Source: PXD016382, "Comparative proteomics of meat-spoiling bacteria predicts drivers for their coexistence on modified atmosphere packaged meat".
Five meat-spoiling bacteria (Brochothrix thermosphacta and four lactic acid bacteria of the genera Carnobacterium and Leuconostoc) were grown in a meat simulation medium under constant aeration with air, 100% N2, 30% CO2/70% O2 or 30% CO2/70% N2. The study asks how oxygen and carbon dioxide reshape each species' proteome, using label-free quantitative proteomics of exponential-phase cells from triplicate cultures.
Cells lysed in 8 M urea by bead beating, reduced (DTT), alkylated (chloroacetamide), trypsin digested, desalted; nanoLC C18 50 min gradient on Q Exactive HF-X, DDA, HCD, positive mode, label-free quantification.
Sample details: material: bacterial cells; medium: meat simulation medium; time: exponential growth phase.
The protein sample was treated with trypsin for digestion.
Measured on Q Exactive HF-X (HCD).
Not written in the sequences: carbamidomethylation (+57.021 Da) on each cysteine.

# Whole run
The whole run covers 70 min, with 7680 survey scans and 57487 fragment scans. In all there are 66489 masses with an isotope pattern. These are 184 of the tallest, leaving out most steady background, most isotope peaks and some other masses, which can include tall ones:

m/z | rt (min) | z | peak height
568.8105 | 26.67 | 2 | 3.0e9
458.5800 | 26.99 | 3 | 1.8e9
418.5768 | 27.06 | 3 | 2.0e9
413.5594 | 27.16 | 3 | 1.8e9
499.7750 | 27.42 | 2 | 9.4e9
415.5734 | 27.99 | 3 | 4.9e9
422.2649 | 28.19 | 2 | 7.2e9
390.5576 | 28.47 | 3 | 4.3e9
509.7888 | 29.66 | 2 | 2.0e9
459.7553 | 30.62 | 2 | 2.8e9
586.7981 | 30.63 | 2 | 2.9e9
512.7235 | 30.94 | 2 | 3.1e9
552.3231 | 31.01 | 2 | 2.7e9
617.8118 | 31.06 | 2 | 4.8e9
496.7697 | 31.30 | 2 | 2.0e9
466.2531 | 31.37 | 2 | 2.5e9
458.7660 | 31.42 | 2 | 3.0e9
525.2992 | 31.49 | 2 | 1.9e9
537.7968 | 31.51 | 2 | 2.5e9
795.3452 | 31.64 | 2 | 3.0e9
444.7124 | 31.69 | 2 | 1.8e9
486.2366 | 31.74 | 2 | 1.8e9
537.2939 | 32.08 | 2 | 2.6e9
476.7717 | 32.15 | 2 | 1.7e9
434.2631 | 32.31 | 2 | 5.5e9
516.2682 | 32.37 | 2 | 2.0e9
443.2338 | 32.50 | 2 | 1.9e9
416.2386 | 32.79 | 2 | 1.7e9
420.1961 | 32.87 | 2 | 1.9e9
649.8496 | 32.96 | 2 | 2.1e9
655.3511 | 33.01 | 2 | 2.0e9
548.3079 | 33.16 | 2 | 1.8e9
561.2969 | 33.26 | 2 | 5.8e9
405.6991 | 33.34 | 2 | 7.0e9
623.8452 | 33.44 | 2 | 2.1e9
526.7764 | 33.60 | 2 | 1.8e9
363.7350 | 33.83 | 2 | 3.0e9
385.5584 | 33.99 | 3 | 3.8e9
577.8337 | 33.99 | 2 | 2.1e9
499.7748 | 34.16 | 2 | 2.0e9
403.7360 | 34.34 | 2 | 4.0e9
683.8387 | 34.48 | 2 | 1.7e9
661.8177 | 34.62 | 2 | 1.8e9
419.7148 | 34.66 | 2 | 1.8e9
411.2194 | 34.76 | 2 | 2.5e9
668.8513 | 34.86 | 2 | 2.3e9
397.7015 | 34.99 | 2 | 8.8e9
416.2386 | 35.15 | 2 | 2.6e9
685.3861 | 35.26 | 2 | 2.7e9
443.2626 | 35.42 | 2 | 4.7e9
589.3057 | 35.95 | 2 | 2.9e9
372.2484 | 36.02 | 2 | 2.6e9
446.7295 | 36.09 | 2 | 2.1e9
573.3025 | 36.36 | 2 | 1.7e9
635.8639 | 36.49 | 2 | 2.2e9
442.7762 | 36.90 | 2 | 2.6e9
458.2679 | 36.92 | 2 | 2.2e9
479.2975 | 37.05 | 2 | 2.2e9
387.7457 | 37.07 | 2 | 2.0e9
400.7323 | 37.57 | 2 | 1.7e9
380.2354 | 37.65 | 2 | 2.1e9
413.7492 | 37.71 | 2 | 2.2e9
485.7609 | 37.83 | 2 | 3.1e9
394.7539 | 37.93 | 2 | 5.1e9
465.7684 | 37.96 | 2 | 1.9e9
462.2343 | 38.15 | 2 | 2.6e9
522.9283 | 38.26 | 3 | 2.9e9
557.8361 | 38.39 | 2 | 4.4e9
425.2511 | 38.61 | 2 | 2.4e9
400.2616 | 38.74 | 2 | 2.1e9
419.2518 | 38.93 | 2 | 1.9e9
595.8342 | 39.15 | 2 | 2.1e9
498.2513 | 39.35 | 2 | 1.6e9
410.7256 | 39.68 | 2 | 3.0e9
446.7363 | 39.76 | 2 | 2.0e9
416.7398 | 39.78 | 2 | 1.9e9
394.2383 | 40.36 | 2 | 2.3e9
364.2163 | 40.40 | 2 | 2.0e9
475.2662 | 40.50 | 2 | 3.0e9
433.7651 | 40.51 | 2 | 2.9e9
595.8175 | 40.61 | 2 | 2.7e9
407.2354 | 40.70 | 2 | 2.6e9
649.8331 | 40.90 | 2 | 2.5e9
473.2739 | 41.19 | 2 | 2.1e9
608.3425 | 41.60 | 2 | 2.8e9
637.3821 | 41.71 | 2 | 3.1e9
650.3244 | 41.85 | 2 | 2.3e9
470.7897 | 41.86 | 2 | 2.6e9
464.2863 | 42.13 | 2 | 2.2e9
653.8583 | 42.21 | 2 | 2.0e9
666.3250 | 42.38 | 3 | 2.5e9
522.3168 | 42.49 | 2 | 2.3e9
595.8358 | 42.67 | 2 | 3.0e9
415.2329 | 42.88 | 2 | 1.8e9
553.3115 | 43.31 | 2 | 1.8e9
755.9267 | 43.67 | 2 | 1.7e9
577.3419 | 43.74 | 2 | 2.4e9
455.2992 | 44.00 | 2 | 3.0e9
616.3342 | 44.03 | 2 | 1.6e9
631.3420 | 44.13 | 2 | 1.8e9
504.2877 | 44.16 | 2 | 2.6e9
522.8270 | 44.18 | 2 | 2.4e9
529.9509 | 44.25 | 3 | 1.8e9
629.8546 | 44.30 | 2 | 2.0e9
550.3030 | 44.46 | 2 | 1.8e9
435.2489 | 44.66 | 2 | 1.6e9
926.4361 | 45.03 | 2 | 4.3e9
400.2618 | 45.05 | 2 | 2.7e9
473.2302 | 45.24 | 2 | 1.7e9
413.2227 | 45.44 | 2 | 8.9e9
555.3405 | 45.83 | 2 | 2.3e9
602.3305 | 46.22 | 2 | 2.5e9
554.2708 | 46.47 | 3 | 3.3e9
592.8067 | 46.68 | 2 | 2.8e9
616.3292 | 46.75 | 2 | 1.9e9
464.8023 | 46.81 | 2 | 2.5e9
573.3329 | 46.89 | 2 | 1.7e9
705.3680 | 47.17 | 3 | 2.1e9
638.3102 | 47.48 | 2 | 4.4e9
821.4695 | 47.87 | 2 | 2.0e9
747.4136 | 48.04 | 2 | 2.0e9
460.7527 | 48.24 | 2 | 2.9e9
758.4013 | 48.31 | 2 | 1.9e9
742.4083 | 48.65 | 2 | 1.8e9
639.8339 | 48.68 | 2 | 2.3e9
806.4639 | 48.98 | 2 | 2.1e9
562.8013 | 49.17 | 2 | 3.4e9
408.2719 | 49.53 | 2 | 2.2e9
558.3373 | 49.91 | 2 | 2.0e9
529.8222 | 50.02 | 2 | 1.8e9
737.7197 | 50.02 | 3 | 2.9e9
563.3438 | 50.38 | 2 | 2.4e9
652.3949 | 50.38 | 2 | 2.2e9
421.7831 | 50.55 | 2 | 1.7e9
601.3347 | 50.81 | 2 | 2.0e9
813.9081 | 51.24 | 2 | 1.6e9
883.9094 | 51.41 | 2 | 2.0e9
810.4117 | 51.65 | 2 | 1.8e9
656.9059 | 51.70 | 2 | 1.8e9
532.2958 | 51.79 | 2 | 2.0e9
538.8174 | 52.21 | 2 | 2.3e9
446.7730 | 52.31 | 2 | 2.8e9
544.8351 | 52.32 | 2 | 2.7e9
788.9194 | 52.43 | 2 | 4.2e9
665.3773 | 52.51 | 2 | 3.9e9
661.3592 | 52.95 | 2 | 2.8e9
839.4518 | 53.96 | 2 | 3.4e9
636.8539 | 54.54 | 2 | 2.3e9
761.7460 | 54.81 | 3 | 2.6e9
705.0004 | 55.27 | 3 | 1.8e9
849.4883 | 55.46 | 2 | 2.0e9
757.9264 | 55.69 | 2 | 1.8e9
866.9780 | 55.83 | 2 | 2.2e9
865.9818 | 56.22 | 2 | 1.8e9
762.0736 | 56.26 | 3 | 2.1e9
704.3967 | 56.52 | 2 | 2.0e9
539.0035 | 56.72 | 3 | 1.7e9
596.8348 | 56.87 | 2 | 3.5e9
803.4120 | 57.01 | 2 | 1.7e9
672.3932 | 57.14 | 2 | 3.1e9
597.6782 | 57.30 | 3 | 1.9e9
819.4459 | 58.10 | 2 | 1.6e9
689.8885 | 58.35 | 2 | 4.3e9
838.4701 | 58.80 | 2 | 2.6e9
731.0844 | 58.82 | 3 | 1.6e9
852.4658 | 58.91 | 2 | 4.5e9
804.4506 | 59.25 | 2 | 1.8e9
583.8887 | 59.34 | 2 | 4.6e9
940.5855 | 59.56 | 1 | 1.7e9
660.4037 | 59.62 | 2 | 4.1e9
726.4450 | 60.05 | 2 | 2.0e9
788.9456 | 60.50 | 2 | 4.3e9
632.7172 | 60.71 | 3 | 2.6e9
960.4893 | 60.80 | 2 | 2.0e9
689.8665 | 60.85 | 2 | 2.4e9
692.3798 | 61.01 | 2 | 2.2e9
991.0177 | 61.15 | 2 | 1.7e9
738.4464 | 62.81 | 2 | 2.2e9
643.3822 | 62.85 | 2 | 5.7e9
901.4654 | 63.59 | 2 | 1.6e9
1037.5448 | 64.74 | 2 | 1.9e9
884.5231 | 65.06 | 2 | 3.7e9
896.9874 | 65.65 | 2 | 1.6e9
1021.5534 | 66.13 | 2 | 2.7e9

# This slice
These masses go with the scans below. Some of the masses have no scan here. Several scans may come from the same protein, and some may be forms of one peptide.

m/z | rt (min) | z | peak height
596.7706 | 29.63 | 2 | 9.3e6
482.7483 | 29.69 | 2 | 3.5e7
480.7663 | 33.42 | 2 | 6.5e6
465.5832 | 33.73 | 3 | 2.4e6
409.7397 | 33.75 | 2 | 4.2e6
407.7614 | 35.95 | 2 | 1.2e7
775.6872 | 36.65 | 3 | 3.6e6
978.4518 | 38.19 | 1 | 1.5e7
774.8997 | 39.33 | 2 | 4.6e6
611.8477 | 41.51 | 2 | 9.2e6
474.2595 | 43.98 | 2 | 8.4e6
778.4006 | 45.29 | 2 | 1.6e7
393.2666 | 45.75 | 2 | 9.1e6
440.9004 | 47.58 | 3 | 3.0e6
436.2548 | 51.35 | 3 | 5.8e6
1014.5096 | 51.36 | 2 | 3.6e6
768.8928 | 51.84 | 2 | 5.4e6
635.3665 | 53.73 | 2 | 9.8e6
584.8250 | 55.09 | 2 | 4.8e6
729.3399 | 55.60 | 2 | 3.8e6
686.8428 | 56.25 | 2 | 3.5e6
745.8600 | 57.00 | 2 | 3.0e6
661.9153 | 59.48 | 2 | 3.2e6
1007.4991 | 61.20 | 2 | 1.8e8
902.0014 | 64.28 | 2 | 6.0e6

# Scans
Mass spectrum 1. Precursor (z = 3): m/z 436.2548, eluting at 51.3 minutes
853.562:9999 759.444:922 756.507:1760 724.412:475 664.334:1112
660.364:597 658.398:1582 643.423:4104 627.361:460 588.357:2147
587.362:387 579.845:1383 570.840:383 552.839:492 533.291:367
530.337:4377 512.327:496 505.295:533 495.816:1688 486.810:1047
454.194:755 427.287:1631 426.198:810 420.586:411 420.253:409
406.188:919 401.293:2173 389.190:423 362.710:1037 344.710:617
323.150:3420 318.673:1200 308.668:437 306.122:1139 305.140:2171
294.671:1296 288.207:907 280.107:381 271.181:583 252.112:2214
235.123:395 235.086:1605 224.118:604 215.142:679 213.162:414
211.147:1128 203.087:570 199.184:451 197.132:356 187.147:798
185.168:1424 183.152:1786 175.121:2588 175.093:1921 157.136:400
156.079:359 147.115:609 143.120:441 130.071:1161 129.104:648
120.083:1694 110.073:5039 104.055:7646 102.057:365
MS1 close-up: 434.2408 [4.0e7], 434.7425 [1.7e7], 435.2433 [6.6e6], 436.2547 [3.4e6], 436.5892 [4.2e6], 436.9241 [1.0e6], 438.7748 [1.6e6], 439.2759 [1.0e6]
Candidates:
1. MANHPLIELLR, probability 99%
Annotated peaks:
y1	175.121
y2	288.207
y3	401.293
y4	530.337
y5	643.423
y6	756.507
y7	853.562
y7^2	427.287
y8^2	495.816
y9^2	552.839
y10^2	588.357
b2	203.087
b4	454.194
b6	664.334
y2-NH3	271.181
y4-H2O	512.327
y8-H2O^2	486.810
y10-NH3^2	579.845
a2	175.093
a4	426.198
internal PL-CO	183.152
internal PL	211.147
internal NH-CO	224.118
internal HP	235.123
internal NH	252.112
internal ANH	323.150
immonium E	102.057
immonium M	104.055
immonium H	110.073

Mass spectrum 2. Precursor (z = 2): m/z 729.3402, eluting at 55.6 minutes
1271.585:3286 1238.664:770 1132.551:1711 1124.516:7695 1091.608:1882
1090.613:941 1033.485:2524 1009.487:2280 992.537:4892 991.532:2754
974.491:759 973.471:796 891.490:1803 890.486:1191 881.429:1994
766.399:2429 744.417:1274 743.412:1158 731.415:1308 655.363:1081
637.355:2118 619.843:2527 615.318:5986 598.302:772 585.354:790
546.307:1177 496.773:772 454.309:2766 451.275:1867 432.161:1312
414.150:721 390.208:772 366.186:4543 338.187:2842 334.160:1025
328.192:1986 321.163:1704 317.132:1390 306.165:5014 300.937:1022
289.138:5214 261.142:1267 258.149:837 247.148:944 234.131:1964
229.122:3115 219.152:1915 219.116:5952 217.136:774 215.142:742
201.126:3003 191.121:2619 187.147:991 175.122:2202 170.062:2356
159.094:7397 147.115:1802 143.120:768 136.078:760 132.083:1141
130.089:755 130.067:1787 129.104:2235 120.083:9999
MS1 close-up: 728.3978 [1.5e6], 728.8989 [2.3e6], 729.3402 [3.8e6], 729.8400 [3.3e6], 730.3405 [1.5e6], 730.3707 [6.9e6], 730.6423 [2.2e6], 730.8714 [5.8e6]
Candidates:
1. WFDQDEWIYR, probability 99%
Annotated peaks:
y1	175.122
y2	338.187
y3	451.275
y4	637.355
y5	766.399
y6	881.429
y7	1009.487
y8	1124.516
y9	1271.585
b2	334.160
y2-NH3	321.163
a2	306.165
immonium F	120.083
immonium Y	136.078
immonium W	159.094

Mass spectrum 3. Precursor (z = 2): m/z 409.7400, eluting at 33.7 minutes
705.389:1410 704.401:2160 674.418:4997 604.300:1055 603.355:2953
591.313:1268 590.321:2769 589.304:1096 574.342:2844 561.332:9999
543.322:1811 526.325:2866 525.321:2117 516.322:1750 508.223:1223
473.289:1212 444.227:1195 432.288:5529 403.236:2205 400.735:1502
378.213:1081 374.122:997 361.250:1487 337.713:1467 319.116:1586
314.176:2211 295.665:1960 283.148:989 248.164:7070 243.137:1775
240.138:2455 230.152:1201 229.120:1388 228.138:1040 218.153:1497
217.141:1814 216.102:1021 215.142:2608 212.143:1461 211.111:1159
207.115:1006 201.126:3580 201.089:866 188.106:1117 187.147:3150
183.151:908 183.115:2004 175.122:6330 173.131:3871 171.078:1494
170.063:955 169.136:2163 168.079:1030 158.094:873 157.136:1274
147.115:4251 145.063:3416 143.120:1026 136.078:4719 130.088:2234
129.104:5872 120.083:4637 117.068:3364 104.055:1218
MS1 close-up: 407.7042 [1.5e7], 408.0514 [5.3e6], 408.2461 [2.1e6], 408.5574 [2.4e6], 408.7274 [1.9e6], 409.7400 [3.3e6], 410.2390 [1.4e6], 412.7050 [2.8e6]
Candidates:
1. GSLEAITK, probability 98%
Annotated peaks:
y1	147.115
y2	248.164
y3	361.250
y4	432.288
y5	561.332
y6	674.418
y6^2	337.713
b2	145.063
y1-H2O	129.104
y1-NH3	130.088
y5-H2O	543.322
b3-H2O	240.138
a2	117.068
a3	230.152
prec-H2O^2	400.735
internal LEA	314.176

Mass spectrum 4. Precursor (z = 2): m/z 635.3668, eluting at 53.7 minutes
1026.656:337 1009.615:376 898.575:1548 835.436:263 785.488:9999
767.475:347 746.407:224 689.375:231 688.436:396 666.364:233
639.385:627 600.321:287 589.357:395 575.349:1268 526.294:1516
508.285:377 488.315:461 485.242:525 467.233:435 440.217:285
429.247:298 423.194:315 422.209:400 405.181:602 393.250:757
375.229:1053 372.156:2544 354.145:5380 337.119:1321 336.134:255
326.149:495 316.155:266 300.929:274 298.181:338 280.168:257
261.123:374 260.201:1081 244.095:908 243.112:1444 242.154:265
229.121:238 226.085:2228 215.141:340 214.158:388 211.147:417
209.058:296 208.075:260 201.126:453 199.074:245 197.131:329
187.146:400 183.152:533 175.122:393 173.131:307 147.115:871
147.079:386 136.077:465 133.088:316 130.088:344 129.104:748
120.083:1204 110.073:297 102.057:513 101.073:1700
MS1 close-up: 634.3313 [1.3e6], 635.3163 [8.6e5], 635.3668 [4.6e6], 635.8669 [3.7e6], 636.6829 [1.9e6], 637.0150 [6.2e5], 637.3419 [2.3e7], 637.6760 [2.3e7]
Candidates:
1. ENQLPLSIDLK, probability 99%
Annotated peaks:
y1	147.115
y2	260.201
y3	375.229
y4	488.315
y5	575.349
y6	688.436
y7	785.488
y7^2	393.250
y8	898.575
b2	244.095
b3	372.156
b4	485.242
y1-H2O	129.104
y1-NH3	130.088
y7-H2O	767.475
y9-NH3	1009.615
b2-H2O	226.085
b3-H2O	354.145
b4-H2O	467.233
a1	102.057
internal LS-CO	173.131
internal LP-CO	183.152
internal LS	201.126
internal LP	211.147
internal QL-CO	214.158
internal ID	229.121
internal QL	242.154
internal NQ	243.112
internal PLS-H2O	280.168
internal PLS	298.181
internal SID	316.155
internal PLSID	526.294
immonium Q	101.073

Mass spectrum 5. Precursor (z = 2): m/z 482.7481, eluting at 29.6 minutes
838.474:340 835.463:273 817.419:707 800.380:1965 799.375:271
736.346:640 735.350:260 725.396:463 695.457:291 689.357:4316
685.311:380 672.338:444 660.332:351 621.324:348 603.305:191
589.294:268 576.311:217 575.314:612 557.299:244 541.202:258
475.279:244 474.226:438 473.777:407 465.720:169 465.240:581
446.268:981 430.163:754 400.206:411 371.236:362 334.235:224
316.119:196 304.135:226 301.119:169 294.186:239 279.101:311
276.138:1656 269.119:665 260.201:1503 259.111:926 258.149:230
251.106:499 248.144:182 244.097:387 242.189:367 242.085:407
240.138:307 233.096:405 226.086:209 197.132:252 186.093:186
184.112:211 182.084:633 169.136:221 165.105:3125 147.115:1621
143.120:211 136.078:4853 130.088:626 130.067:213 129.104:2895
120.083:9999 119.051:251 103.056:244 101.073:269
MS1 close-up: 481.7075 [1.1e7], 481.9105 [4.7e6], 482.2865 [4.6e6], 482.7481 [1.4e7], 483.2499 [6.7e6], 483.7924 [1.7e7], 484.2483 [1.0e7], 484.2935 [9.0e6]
Candidates:
1. FQNEGELK, probability 99%
Annotated peaks:
y1	147.115
y2	260.201
y4	446.268
y5	575.314
y6	689.357
y7	817.419
b2	276.138
y1-H2O	129.104
y1-NH3	130.088
y2-H2O	242.189
y3-H2O	371.236
y5-H2O	557.299
y7-H2O^2	400.206
b2-NH3	259.111
a2	248.144
internal NE-H2O	226.086
internal NE	244.097
internal NEG	301.119
internal EGE	316.119
internal NEGE	430.163
immonium Q	101.073
immonium F	120.083

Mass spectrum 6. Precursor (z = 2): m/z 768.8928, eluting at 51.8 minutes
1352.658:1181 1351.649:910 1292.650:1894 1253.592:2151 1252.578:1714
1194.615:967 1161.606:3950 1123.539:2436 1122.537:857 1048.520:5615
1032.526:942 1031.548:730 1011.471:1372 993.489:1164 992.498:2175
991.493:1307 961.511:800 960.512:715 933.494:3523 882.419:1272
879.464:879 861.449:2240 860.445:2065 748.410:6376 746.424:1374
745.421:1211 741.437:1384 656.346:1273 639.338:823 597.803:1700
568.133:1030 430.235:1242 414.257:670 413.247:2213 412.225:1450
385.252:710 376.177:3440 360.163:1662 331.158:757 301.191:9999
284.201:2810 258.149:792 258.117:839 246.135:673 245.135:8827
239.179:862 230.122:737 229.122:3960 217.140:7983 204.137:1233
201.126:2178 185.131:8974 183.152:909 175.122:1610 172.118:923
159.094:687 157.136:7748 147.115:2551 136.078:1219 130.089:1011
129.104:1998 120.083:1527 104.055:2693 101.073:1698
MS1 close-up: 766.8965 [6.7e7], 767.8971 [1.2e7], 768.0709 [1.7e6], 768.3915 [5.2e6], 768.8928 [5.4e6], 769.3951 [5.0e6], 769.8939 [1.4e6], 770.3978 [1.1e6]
Candidates:
1. AIVEMMDTTLEPGK isolated at M+2, probability 99%
Annotated peaks:
y1	147.115
y2	204.137
y3	301.191
y4	430.235
y7	745.421
y8	860.445
y9	991.493
y10	1122.537
b2	185.131
b3	284.201
b4	413.247
y1-H2O	129.104
y1-NH3	130.089
y4-H2O	412.225
a2	157.136
a4	385.252
internal VEM	360.163
immonium M	104.055
y7+i	746.424
y8+i	861.449
y9+i	992.498
y10+i	1123.539

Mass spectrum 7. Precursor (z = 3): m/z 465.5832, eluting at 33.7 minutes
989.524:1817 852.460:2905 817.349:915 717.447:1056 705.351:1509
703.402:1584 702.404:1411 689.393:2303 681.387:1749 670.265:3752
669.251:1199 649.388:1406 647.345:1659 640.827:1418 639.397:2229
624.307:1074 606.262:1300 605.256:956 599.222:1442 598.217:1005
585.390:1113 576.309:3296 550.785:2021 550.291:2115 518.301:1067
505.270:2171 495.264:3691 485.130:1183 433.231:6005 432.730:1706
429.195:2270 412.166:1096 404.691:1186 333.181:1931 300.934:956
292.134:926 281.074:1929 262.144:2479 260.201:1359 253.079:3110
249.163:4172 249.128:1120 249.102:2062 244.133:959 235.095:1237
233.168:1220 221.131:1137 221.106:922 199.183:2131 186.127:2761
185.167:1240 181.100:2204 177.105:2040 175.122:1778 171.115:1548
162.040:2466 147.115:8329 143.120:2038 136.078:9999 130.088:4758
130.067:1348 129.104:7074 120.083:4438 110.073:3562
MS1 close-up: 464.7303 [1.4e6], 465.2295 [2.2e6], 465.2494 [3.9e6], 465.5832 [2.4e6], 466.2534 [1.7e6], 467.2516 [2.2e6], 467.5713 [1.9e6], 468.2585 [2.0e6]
Candidates:
1. IYQHYLAATADK isolated at M+1, probability 99%
Annotated peaks:
y1	147.115
y2	262.144
y3	333.181
y5	505.270
y6	576.309
y7	689.393
y8	852.460
y9	989.524
y9^2	495.264
y11^2	640.827
b5	705.351
y1-H2O	129.104
y1-NH3	130.088
y2-H2O	244.133
y10-H2O^2	550.291
y10-NH3^2	550.785
a2	249.163
internal YQH	429.195
immonium H	110.073
immonium Y	136.078

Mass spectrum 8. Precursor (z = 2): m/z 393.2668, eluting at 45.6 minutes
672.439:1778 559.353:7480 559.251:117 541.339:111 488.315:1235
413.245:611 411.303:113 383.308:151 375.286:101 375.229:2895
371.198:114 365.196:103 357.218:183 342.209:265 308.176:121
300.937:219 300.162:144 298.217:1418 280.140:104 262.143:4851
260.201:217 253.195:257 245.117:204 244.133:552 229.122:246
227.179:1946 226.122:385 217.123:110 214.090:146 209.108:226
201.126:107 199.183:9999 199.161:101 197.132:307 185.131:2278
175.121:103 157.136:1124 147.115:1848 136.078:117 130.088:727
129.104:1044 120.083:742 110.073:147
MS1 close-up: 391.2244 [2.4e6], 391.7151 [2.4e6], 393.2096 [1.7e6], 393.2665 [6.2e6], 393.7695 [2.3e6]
Candidates:
1. LIALIDK, probability 99%
Annotated peaks:
y1	147.115
y2	262.143
y3	375.229
y4	488.315
y5	559.353
y6	672.439
b2	227.179
b3	298.217
b4	411.303
y1-H2O	129.104
y1-NH3	130.088
y2-H2O	244.133
y2-NH3	245.117
y3-H2O	357.218
y5-H2O	541.339
a2	199.183
a4	383.308
internal IA-CO	157.136
internal IA	185.131
internal ID-CO	201.126
internal ID	229.122
internal LID	342.209
internal ALID	413.245

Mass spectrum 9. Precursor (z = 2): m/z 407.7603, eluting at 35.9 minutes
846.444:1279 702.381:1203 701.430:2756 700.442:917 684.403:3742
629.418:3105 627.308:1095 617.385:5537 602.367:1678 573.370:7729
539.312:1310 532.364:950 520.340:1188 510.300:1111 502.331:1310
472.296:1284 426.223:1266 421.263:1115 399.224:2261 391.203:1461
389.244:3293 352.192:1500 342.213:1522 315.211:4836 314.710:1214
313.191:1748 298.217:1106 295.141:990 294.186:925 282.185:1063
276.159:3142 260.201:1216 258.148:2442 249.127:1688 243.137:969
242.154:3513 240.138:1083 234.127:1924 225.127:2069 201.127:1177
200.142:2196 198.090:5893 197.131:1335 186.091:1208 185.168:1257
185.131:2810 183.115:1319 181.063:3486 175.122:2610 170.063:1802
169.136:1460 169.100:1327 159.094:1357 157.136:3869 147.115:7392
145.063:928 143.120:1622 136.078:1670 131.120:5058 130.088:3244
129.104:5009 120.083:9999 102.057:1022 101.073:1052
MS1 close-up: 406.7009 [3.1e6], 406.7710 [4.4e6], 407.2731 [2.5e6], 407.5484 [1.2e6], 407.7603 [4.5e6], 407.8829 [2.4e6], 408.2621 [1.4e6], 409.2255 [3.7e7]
Candidates:
1. LQAIIEK, probability 99%
Annotated peaks:
y1	147.115
y2	276.159
y3	389.244
y4	502.331
y5	573.370
y6	701.430
b2	242.154
b3	313.191
y1-H2O	129.104
y1-NH3	130.088
y2-H2O	258.148
y6-NH3	684.403
y6-H2O^2	342.213
b2-NH3	225.127
internal AII	298.217
immonium Q	101.073
immonium E	102.057

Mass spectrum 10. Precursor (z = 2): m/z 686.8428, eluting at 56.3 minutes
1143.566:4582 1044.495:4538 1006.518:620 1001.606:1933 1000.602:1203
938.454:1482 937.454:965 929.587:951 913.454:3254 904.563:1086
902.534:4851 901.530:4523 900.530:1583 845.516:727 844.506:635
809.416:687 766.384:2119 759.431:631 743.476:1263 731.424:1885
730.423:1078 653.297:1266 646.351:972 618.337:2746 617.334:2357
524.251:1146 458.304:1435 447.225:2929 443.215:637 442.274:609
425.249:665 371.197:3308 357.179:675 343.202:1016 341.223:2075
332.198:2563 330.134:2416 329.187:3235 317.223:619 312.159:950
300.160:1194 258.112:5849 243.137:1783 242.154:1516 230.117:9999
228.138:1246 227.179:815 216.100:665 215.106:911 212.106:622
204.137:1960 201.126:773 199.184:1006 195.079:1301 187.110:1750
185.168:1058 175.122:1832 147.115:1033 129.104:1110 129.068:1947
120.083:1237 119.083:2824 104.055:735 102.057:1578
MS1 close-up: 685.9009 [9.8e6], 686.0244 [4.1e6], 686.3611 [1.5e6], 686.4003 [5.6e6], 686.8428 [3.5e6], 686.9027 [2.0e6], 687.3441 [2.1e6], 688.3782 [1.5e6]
Candidates:
1. TQVMFLESFDR, probability 99%
Annotated peaks:
y1	175.122
y4	524.251
y5	653.297
y6	766.384
y7	913.454
y8	1044.495
y9	1143.566
b2	230.117
b3	329.187
b2-H2O	212.106
b3-NH3	312.159
immonium E	102.057
immonium M	104.055
immonium F	120.083

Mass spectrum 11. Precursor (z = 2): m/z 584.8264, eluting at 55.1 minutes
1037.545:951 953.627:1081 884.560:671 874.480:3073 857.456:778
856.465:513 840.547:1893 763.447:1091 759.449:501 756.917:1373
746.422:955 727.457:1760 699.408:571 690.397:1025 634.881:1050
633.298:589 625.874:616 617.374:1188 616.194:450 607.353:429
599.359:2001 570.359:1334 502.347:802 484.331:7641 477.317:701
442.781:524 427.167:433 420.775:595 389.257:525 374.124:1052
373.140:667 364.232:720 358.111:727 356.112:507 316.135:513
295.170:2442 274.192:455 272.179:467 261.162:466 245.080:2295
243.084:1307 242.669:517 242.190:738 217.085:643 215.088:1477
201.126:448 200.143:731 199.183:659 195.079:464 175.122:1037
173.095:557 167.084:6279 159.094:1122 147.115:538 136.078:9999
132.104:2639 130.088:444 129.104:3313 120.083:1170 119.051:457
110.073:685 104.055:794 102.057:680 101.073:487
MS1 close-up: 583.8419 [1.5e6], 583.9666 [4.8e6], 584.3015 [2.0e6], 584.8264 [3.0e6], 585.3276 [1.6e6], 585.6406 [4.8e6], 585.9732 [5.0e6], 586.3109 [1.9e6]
Candidates:
1. KLFLDEQYL, probability 99%
Annotated peaks:
y1	132.104
y2	295.170
b2	242.190
b3	389.257
b4	502.347
b5	617.374
b6	746.422
b7	874.480
b8	1037.545
b4-H2O	484.331
b4-H2O^2	242.669
b5-H2O	599.359
b7-H2O	856.465
b7-NH3	857.456
internal DE-CO	217.085
internal DE	245.080
internal LF	261.162
internal DEQ	373.140
immonium Q	101.073
immonium E	102.057
immonium F	120.083
immonium Y	136.078

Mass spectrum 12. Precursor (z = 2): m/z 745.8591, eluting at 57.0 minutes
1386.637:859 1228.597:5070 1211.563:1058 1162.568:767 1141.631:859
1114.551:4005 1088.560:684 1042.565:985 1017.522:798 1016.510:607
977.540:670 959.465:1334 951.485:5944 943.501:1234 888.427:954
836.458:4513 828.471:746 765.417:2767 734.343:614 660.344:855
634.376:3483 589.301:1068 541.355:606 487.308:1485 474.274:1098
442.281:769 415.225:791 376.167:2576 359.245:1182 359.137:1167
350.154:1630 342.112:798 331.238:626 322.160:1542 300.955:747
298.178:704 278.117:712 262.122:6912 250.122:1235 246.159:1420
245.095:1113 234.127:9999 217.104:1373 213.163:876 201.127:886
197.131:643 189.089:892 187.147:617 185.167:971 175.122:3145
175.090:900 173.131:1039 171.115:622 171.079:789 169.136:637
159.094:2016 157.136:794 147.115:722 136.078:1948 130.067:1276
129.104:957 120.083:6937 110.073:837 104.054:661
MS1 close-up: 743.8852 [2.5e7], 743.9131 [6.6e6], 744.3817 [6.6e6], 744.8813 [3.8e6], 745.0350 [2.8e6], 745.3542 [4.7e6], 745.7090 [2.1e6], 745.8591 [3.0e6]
Candidates:
1. NFNYDAMFQIAR isolated at M+1, probability 99%
Annotated peaks:
y1	175.122
y2	246.159
y3	359.245
y4	487.308
y5	634.376
y6	765.417
y7	836.458
y8	951.485
y9	1114.551
y10	1228.597
b2	262.122
b3	376.167
y10-NH3	1211.563
b2-NH3	245.095
b3-NH3	359.137
a2	234.127
internal NY-CO	250.122
internal NY	278.117
immonium M	104.054
immonium F	120.083
immonium Y	136.078

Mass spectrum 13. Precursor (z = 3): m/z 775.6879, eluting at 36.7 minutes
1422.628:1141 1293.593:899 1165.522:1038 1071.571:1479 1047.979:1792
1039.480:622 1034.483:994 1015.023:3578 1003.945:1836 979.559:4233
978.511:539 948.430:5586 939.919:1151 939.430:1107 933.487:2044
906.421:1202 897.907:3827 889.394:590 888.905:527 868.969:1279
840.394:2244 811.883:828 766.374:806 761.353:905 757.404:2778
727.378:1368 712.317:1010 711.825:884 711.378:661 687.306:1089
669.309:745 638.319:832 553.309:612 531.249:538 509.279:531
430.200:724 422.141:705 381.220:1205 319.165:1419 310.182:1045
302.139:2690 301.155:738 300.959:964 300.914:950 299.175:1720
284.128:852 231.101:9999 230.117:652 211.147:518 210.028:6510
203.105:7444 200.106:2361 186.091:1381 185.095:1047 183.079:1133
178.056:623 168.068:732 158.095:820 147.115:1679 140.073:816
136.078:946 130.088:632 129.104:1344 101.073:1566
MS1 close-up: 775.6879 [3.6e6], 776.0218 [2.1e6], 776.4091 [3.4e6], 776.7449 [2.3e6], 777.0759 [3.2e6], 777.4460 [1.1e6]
Candidates:
1. TEAQTN[Deamidated]GTVEQMQMHEQAYK, probability 99%
Annotated peaks:
y1	147.115
y2	310.182
y3	381.220
y4	509.279
y5	638.319
y7	906.421
y8	1034.483
y9	1165.522
y10	1293.593
y11	1422.628
y11^2	711.825
y12^2	761.353
y13^2	811.883
y14^2	840.394
y15^2	897.907
y16^2	948.430
y18^2	1047.979
b2	231.101
b3	302.139
b4	430.200
b5	531.249
y1-H2O	129.104
y1-NH3	130.088
y7-NH3	889.394
y15-H2O^2	888.905
y16-H2O^2	939.430
y16-NH3^2	939.919
y17-NH3^2	1003.945
y18-NH3^2	1039.480
b3-H2O	284.128
a2	203.105
internal AQ	200.106
internal QT	230.117
internal AQT	301.155
immonium Q	101.073
immonium Y	136.078

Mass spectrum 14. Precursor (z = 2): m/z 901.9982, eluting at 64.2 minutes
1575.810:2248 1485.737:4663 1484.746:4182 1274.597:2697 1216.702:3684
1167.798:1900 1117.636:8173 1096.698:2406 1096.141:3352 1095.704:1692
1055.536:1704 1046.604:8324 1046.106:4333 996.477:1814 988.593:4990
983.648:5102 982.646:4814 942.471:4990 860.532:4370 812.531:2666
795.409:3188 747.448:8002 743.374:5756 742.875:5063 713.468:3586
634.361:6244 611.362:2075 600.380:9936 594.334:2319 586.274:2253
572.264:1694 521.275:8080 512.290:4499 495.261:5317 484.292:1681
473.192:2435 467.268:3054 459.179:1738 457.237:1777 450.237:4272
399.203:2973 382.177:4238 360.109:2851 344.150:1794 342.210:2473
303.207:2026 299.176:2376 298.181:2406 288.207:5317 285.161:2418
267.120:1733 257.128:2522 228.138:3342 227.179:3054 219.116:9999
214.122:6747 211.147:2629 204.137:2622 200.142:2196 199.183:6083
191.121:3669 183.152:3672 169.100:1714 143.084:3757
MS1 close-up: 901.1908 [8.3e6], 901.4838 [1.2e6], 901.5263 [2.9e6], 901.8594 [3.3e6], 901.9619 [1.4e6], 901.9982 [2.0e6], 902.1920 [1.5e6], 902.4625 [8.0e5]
Candidates:
1. LLDDEVEQIIIASTSR isolated at M+1, probability 99%
Annotated peaks:
y4	450.237
y5	521.275
y6	634.361
y7	747.448
y8	860.532
y9	988.593
y10	1117.636
y11	1216.702
y14	1575.810
b2	227.179
b3	342.210
b4	457.237
b9	1055.536
a2	199.183
internal LDD	344.150
internal DDE	360.109
internal DDEV	459.179
internal LDDE	473.192

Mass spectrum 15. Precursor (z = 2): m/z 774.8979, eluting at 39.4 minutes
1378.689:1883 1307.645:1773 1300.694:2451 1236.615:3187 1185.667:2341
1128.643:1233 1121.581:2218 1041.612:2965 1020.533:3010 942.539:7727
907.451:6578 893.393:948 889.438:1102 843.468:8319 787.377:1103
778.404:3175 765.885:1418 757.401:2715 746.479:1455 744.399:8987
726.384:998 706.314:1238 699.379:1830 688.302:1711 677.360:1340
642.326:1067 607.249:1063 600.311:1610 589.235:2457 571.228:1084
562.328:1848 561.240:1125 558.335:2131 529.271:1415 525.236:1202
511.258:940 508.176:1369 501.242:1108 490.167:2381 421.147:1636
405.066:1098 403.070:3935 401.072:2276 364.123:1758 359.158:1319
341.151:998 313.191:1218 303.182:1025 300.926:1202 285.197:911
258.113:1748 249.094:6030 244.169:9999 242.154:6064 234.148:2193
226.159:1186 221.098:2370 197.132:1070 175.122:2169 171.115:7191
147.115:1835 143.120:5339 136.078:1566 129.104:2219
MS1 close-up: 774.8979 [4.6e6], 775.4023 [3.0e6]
Candidates:
1. M[Oxidation]TDGSVVVGESNIPK, probability 99%
Annotated peaks:
y1	147.115
y2	244.169
y5	558.335
y7	744.399
y8	843.468
y9	942.539
y10	1041.612
y11	1128.643
y12	1185.667
y13	1300.694
b2	249.094
b3	364.123
b4	421.147
b5	508.176
b6	607.249
b7	706.314
y1-H2O	129.104
y2-H2O	226.159
y7-H2O	726.384
b5-H2O	490.167
b6-H2O	589.235
b7-H2O	688.302
b8-H2O	787.377
a2	221.098
prec-H2O^2	765.885

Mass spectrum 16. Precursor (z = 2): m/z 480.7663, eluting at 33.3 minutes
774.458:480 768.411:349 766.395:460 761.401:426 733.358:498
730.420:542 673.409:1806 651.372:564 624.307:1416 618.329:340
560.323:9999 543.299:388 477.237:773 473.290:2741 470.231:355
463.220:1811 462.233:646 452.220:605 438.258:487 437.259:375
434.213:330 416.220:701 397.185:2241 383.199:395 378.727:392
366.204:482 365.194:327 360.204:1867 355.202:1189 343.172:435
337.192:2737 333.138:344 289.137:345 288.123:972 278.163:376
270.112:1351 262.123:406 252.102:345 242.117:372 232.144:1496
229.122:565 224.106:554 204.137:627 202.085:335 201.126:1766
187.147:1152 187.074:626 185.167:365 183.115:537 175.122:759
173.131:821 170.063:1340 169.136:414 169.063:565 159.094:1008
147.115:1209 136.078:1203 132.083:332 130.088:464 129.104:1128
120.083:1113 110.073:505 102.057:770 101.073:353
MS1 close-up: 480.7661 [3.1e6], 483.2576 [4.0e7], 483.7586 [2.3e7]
Candidates:
1. EGTISLQGR, probability 99%
Annotated peaks:
y1	175.122
y2	232.144
y3	360.204
y4	473.290
y5	560.323
y6	673.409
y7	774.458
b2	187.074
b3	288.123
y5-NH3	543.299
y7-H2O^2	378.727
b2-H2O	169.063
b3-H2O	270.112
b4-H2O	383.199
b5-H2O	470.231
a1	102.057
internal IS-CO	173.131
internal IS-H2O	183.115
internal IS	201.126
immonium Q	101.073

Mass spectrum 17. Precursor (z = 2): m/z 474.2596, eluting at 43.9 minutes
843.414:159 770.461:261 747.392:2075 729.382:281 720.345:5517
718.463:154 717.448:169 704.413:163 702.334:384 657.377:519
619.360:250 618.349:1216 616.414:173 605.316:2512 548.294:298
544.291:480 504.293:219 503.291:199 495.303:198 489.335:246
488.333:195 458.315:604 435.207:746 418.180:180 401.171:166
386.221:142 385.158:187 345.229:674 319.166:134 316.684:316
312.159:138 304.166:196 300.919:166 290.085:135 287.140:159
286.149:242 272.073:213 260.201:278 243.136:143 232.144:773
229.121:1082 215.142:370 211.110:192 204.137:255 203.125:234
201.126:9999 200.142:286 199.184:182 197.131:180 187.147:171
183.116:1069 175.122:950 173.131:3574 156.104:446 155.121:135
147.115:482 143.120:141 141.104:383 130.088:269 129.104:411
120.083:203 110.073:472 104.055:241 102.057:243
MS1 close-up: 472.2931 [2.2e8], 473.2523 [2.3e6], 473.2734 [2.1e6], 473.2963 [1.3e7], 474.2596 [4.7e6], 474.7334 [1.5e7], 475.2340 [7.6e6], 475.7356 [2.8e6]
Candidates:
1. SLECIIGR, probability 99%
Annotated peaks:
y1	175.122
y2	232.144
y3	345.229
y4	458.315
y5	618.349
y6	747.392
b2	201.126
y6-H2O	729.382
b2-H2O	183.116
b3-H2O	312.159
a2	173.131
internal LE-CO	215.142
internal LE	243.136
internal EC-H2O	272.073
internal EC	290.085
immonium E	102.057
Looks chimeric with: DIDGLMER, 2+, precursor 474.73. Ions: b2 229.121, y2 304.166, b4 401.171, y3 435.207, y4 548.294, y5 605.316, y6 720.345

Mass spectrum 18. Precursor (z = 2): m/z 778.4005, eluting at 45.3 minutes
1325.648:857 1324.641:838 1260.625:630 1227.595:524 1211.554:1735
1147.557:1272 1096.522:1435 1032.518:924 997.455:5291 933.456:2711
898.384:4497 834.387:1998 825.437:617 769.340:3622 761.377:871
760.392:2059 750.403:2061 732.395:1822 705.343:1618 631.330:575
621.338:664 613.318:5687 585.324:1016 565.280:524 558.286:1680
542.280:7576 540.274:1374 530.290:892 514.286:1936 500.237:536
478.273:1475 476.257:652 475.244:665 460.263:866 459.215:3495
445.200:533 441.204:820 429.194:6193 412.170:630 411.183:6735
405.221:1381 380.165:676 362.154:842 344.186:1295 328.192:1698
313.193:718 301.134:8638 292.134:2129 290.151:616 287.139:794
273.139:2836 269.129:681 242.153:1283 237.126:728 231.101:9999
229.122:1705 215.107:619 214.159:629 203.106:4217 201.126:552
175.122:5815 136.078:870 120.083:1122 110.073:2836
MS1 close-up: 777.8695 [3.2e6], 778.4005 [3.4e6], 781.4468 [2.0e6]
Candidates:
1. IDVADYQGQNYLR isolated at M+1, probability 35%
Annotated peaks:
y1	175.122
y6	750.403
y10	1227.595
b2	229.122
b3	328.192
a2	201.126
immonium Y	136.078

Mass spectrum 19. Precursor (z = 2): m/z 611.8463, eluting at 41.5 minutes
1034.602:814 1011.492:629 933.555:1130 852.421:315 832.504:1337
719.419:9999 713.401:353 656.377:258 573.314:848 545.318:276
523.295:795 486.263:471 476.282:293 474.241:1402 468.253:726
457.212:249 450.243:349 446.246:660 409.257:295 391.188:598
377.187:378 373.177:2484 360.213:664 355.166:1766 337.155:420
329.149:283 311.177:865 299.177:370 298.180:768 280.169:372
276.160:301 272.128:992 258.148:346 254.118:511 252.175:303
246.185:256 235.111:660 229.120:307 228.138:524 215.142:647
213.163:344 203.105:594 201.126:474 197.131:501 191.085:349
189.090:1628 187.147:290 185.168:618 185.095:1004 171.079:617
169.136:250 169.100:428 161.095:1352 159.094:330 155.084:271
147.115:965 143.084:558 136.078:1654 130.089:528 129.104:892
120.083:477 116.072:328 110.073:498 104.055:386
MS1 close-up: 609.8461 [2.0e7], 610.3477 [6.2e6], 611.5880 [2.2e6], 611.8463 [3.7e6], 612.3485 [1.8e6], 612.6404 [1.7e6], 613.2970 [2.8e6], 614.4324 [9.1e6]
Candidates:
1. TSTTIPVNYVK, probability 99%
Annotated peaks:
y1	147.115
y2	246.185
y4	523.295
y6	719.419
y6^2	360.213
y7	832.504
y8	933.555
y9	1034.602
b2	189.090
b4	391.188
y1-H2O	129.104
y1-NH3	130.089
b2-H2O	171.079
b3-H2O	272.128
b4-H2O	373.177
b5-H2O	486.263
a2	161.095
internal PV-CO	169.136
internal TT-H2O	185.095
internal TI-CO	187.147
internal PV	197.131
internal TT	203.105
internal TI	215.142
internal PVN	311.177
internal VNY	377.187
internal PVNY	474.241
internal PVNYV	573.314
immonium Y	136.078

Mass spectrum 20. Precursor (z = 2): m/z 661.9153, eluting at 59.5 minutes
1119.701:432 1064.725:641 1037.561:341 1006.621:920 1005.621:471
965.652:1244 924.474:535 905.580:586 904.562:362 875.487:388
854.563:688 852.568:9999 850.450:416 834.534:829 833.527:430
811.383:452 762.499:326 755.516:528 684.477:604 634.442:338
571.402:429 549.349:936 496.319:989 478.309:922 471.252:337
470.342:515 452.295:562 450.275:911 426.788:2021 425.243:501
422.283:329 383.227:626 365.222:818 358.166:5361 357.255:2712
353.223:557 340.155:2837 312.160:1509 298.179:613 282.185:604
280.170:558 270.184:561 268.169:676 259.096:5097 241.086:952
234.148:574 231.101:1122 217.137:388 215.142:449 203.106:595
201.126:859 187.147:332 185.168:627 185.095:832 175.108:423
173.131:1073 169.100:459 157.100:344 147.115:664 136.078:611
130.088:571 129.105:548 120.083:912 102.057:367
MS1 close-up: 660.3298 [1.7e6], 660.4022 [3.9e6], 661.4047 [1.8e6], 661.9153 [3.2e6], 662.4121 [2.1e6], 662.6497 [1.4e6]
Candidates:
1. EEVIPALTLPLK, probability 90%
Annotated peaks:
y1	147.115
y3	357.255
y4	470.342
y6	684.477
y7	755.516
y8	852.568
y8^2	426.788
y9	965.652
y10	1064.725
b2	259.096
b3	358.166
b4	471.252
y1-H2O	129.105
y1-NH3	130.088
b2-H2O	241.086
b3-H2O	340.155
a1	102.057
a2	231.101
internal PA	169.100
internal LT-CO	187.147
internal LT	215.142
internal IPA	282.185
internal PALTL	496.319

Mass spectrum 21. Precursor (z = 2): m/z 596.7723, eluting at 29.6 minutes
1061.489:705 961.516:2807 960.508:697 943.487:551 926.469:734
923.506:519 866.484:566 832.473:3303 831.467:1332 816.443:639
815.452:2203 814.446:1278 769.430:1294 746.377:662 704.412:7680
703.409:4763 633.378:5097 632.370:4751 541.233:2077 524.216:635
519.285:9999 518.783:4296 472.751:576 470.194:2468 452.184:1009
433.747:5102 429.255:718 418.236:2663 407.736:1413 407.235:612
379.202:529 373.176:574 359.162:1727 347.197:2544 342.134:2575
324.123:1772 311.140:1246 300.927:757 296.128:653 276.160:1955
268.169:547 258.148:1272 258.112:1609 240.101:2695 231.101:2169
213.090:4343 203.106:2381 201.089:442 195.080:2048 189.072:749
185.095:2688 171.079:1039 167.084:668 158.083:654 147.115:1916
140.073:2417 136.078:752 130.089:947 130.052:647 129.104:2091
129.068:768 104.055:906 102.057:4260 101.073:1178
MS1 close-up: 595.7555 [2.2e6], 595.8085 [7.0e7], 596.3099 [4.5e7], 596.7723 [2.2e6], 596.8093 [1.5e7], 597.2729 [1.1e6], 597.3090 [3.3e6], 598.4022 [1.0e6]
Candidates:
1. MGEELEQNDK, probability 90%
Annotated peaks:
y1	147.115
y6	746.377
y9	1061.489
b2	189.072
y1-NH3	130.089
y3-NH3	359.162
immonium M	104.055

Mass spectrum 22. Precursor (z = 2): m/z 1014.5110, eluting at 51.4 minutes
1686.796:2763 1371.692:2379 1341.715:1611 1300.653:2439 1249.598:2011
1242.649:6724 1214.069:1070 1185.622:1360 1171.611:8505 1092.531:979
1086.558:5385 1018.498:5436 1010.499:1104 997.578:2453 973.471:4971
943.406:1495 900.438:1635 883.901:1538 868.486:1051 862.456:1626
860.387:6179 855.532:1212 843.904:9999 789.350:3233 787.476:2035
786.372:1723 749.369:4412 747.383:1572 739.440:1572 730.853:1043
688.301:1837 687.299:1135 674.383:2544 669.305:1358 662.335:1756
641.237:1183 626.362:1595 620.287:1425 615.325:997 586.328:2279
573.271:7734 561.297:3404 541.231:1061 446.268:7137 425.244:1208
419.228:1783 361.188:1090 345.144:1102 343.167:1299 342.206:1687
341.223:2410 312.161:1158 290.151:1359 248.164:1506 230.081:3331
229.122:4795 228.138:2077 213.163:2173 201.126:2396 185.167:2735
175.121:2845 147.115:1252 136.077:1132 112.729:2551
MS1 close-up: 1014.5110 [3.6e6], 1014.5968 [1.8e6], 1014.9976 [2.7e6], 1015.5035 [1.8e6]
Candidates:
1. LGEKENADVLVATDPDADR, probability 70%
2. LGEKENDAVLVATDPDADR, probability 15%
The peaks leave doubt about the order of one residue pair.
Annotated peaks, assuming the first:
y1	175.121
y2	290.151
y3	361.188
y5	573.271
y6	688.301
y7	789.350
y8	860.387
y11	1171.611

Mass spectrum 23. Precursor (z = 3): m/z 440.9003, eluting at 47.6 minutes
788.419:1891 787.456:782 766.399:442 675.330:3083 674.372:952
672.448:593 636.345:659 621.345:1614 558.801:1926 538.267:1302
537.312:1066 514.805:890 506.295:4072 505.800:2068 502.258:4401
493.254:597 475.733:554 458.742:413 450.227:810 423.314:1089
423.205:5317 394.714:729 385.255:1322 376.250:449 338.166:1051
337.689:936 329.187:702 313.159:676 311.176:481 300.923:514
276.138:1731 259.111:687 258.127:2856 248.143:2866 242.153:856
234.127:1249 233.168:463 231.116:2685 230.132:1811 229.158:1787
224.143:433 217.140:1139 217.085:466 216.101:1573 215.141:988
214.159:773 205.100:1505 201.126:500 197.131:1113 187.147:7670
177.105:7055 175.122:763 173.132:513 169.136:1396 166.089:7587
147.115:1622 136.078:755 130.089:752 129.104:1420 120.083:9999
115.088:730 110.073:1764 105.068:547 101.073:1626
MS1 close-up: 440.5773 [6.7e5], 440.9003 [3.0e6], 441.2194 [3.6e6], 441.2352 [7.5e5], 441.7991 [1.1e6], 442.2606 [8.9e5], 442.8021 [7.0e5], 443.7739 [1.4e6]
Candidates:
1. GFISQLHDTFR, probability 99%
Annotated peaks:
y1	175.122
y4	538.267
y5	675.330
y5^2	338.166
y6	788.419
y6^2	394.714
y7^2	458.742
y8^2	502.258
y9^2	558.801
b2	205.100
y7-NH3^2	450.227
y8-H2O^2	493.254
b7-NH3	766.399
a2	177.105
internal ISQ-H2O	311.176
internal ISQ	329.187
immonium Q	101.073
immonium H	110.073
immonium F	120.083

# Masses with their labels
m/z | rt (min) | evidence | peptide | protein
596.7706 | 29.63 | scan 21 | MGEELEQNDK | addB
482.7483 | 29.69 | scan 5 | FQNEGELK | mgfK
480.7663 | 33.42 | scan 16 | EGTISLQGR | addB
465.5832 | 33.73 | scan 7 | IYQHYLAATADK isolated at M+1 | addB
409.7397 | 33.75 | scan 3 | GSLEAITK | addB
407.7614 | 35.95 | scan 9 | LQAIIEK | addB
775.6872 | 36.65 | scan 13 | TEAQTN[Deamidated]GTVEQMQMHEQAYK | addB
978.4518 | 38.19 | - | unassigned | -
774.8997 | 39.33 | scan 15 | M[Oxidation]TDGSVVVGESNIPK | mgfK
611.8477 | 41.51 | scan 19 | TSTTIPVNYVK | addB
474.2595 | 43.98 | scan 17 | SLECIIGR | addB
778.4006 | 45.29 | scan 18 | IDVADYQGQNYLR isolated at M+1 (only a guess) | addB, if the peptide is right
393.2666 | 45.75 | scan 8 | LIALIDK | mgfK
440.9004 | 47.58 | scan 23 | GFISQLHDTFR | addB
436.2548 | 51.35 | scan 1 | MANHPLIELLR | addB
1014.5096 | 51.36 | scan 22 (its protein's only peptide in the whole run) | LGEKENADVLVATDPDADR (uncertain) | Phosphoglucomutase (A0AAW9K4Y3), if the peptide is right (rests on one peptide)
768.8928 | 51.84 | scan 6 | AIVEMMDTTLEPGK isolated at M+2 | addB
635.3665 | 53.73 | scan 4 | ENQLPLSIDLK | addB
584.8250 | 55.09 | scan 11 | KLFLDEQYL | Putative membrane hydrolase (YfhP) (A0A2X0QKC4)
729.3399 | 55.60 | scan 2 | WFDQDEWIYR | addB
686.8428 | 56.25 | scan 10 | TQVMFLESFDR | Putative membrane hydrolase (YfhP) (A0A2X0QKC4)
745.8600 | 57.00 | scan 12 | NFNYDAMFQIAR isolated at M+1 | addB
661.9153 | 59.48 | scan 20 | EEVIPALTLPLK | addB
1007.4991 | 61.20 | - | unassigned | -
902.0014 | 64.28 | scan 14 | LLDDEVEQIIIASTSR isolated at M+1 | Putative membrane hydrolase (YfhP) (A0A2X0QKC4)

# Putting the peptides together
- Scans 1, 2, 3, 4, 6, 7, 9, 12, 13, 16, 17, 19, 20, 21 and 23: 15 peptides of Helicase-exonuclease AddAB subunit AddB (addB, A0A1D2LUC4). These scans cover residues 2-9, 117-127, 144-154, 163-174, 370-400, 435-444, 515-534, 884-890, 916-936, 1040-1064 and 1151-1160 of its 1160 residues. Scan 18 may belong here too.
- Scans 5, 8 and 15: 3 peptides of Gluconeogenesis factor (mgfK, A0A291KGG2). These scans cover residues 83-90, 140-154 and 311-317 of its 321 residues.
- Scans 10, 11 and 14: 3 peptides of Putative membrane hydrolase (YfhP) (BTBSAS_260005, A0A2X0QKC4). These scans cover residues 188-203, 225-235 and 322-330 of its 330 residues.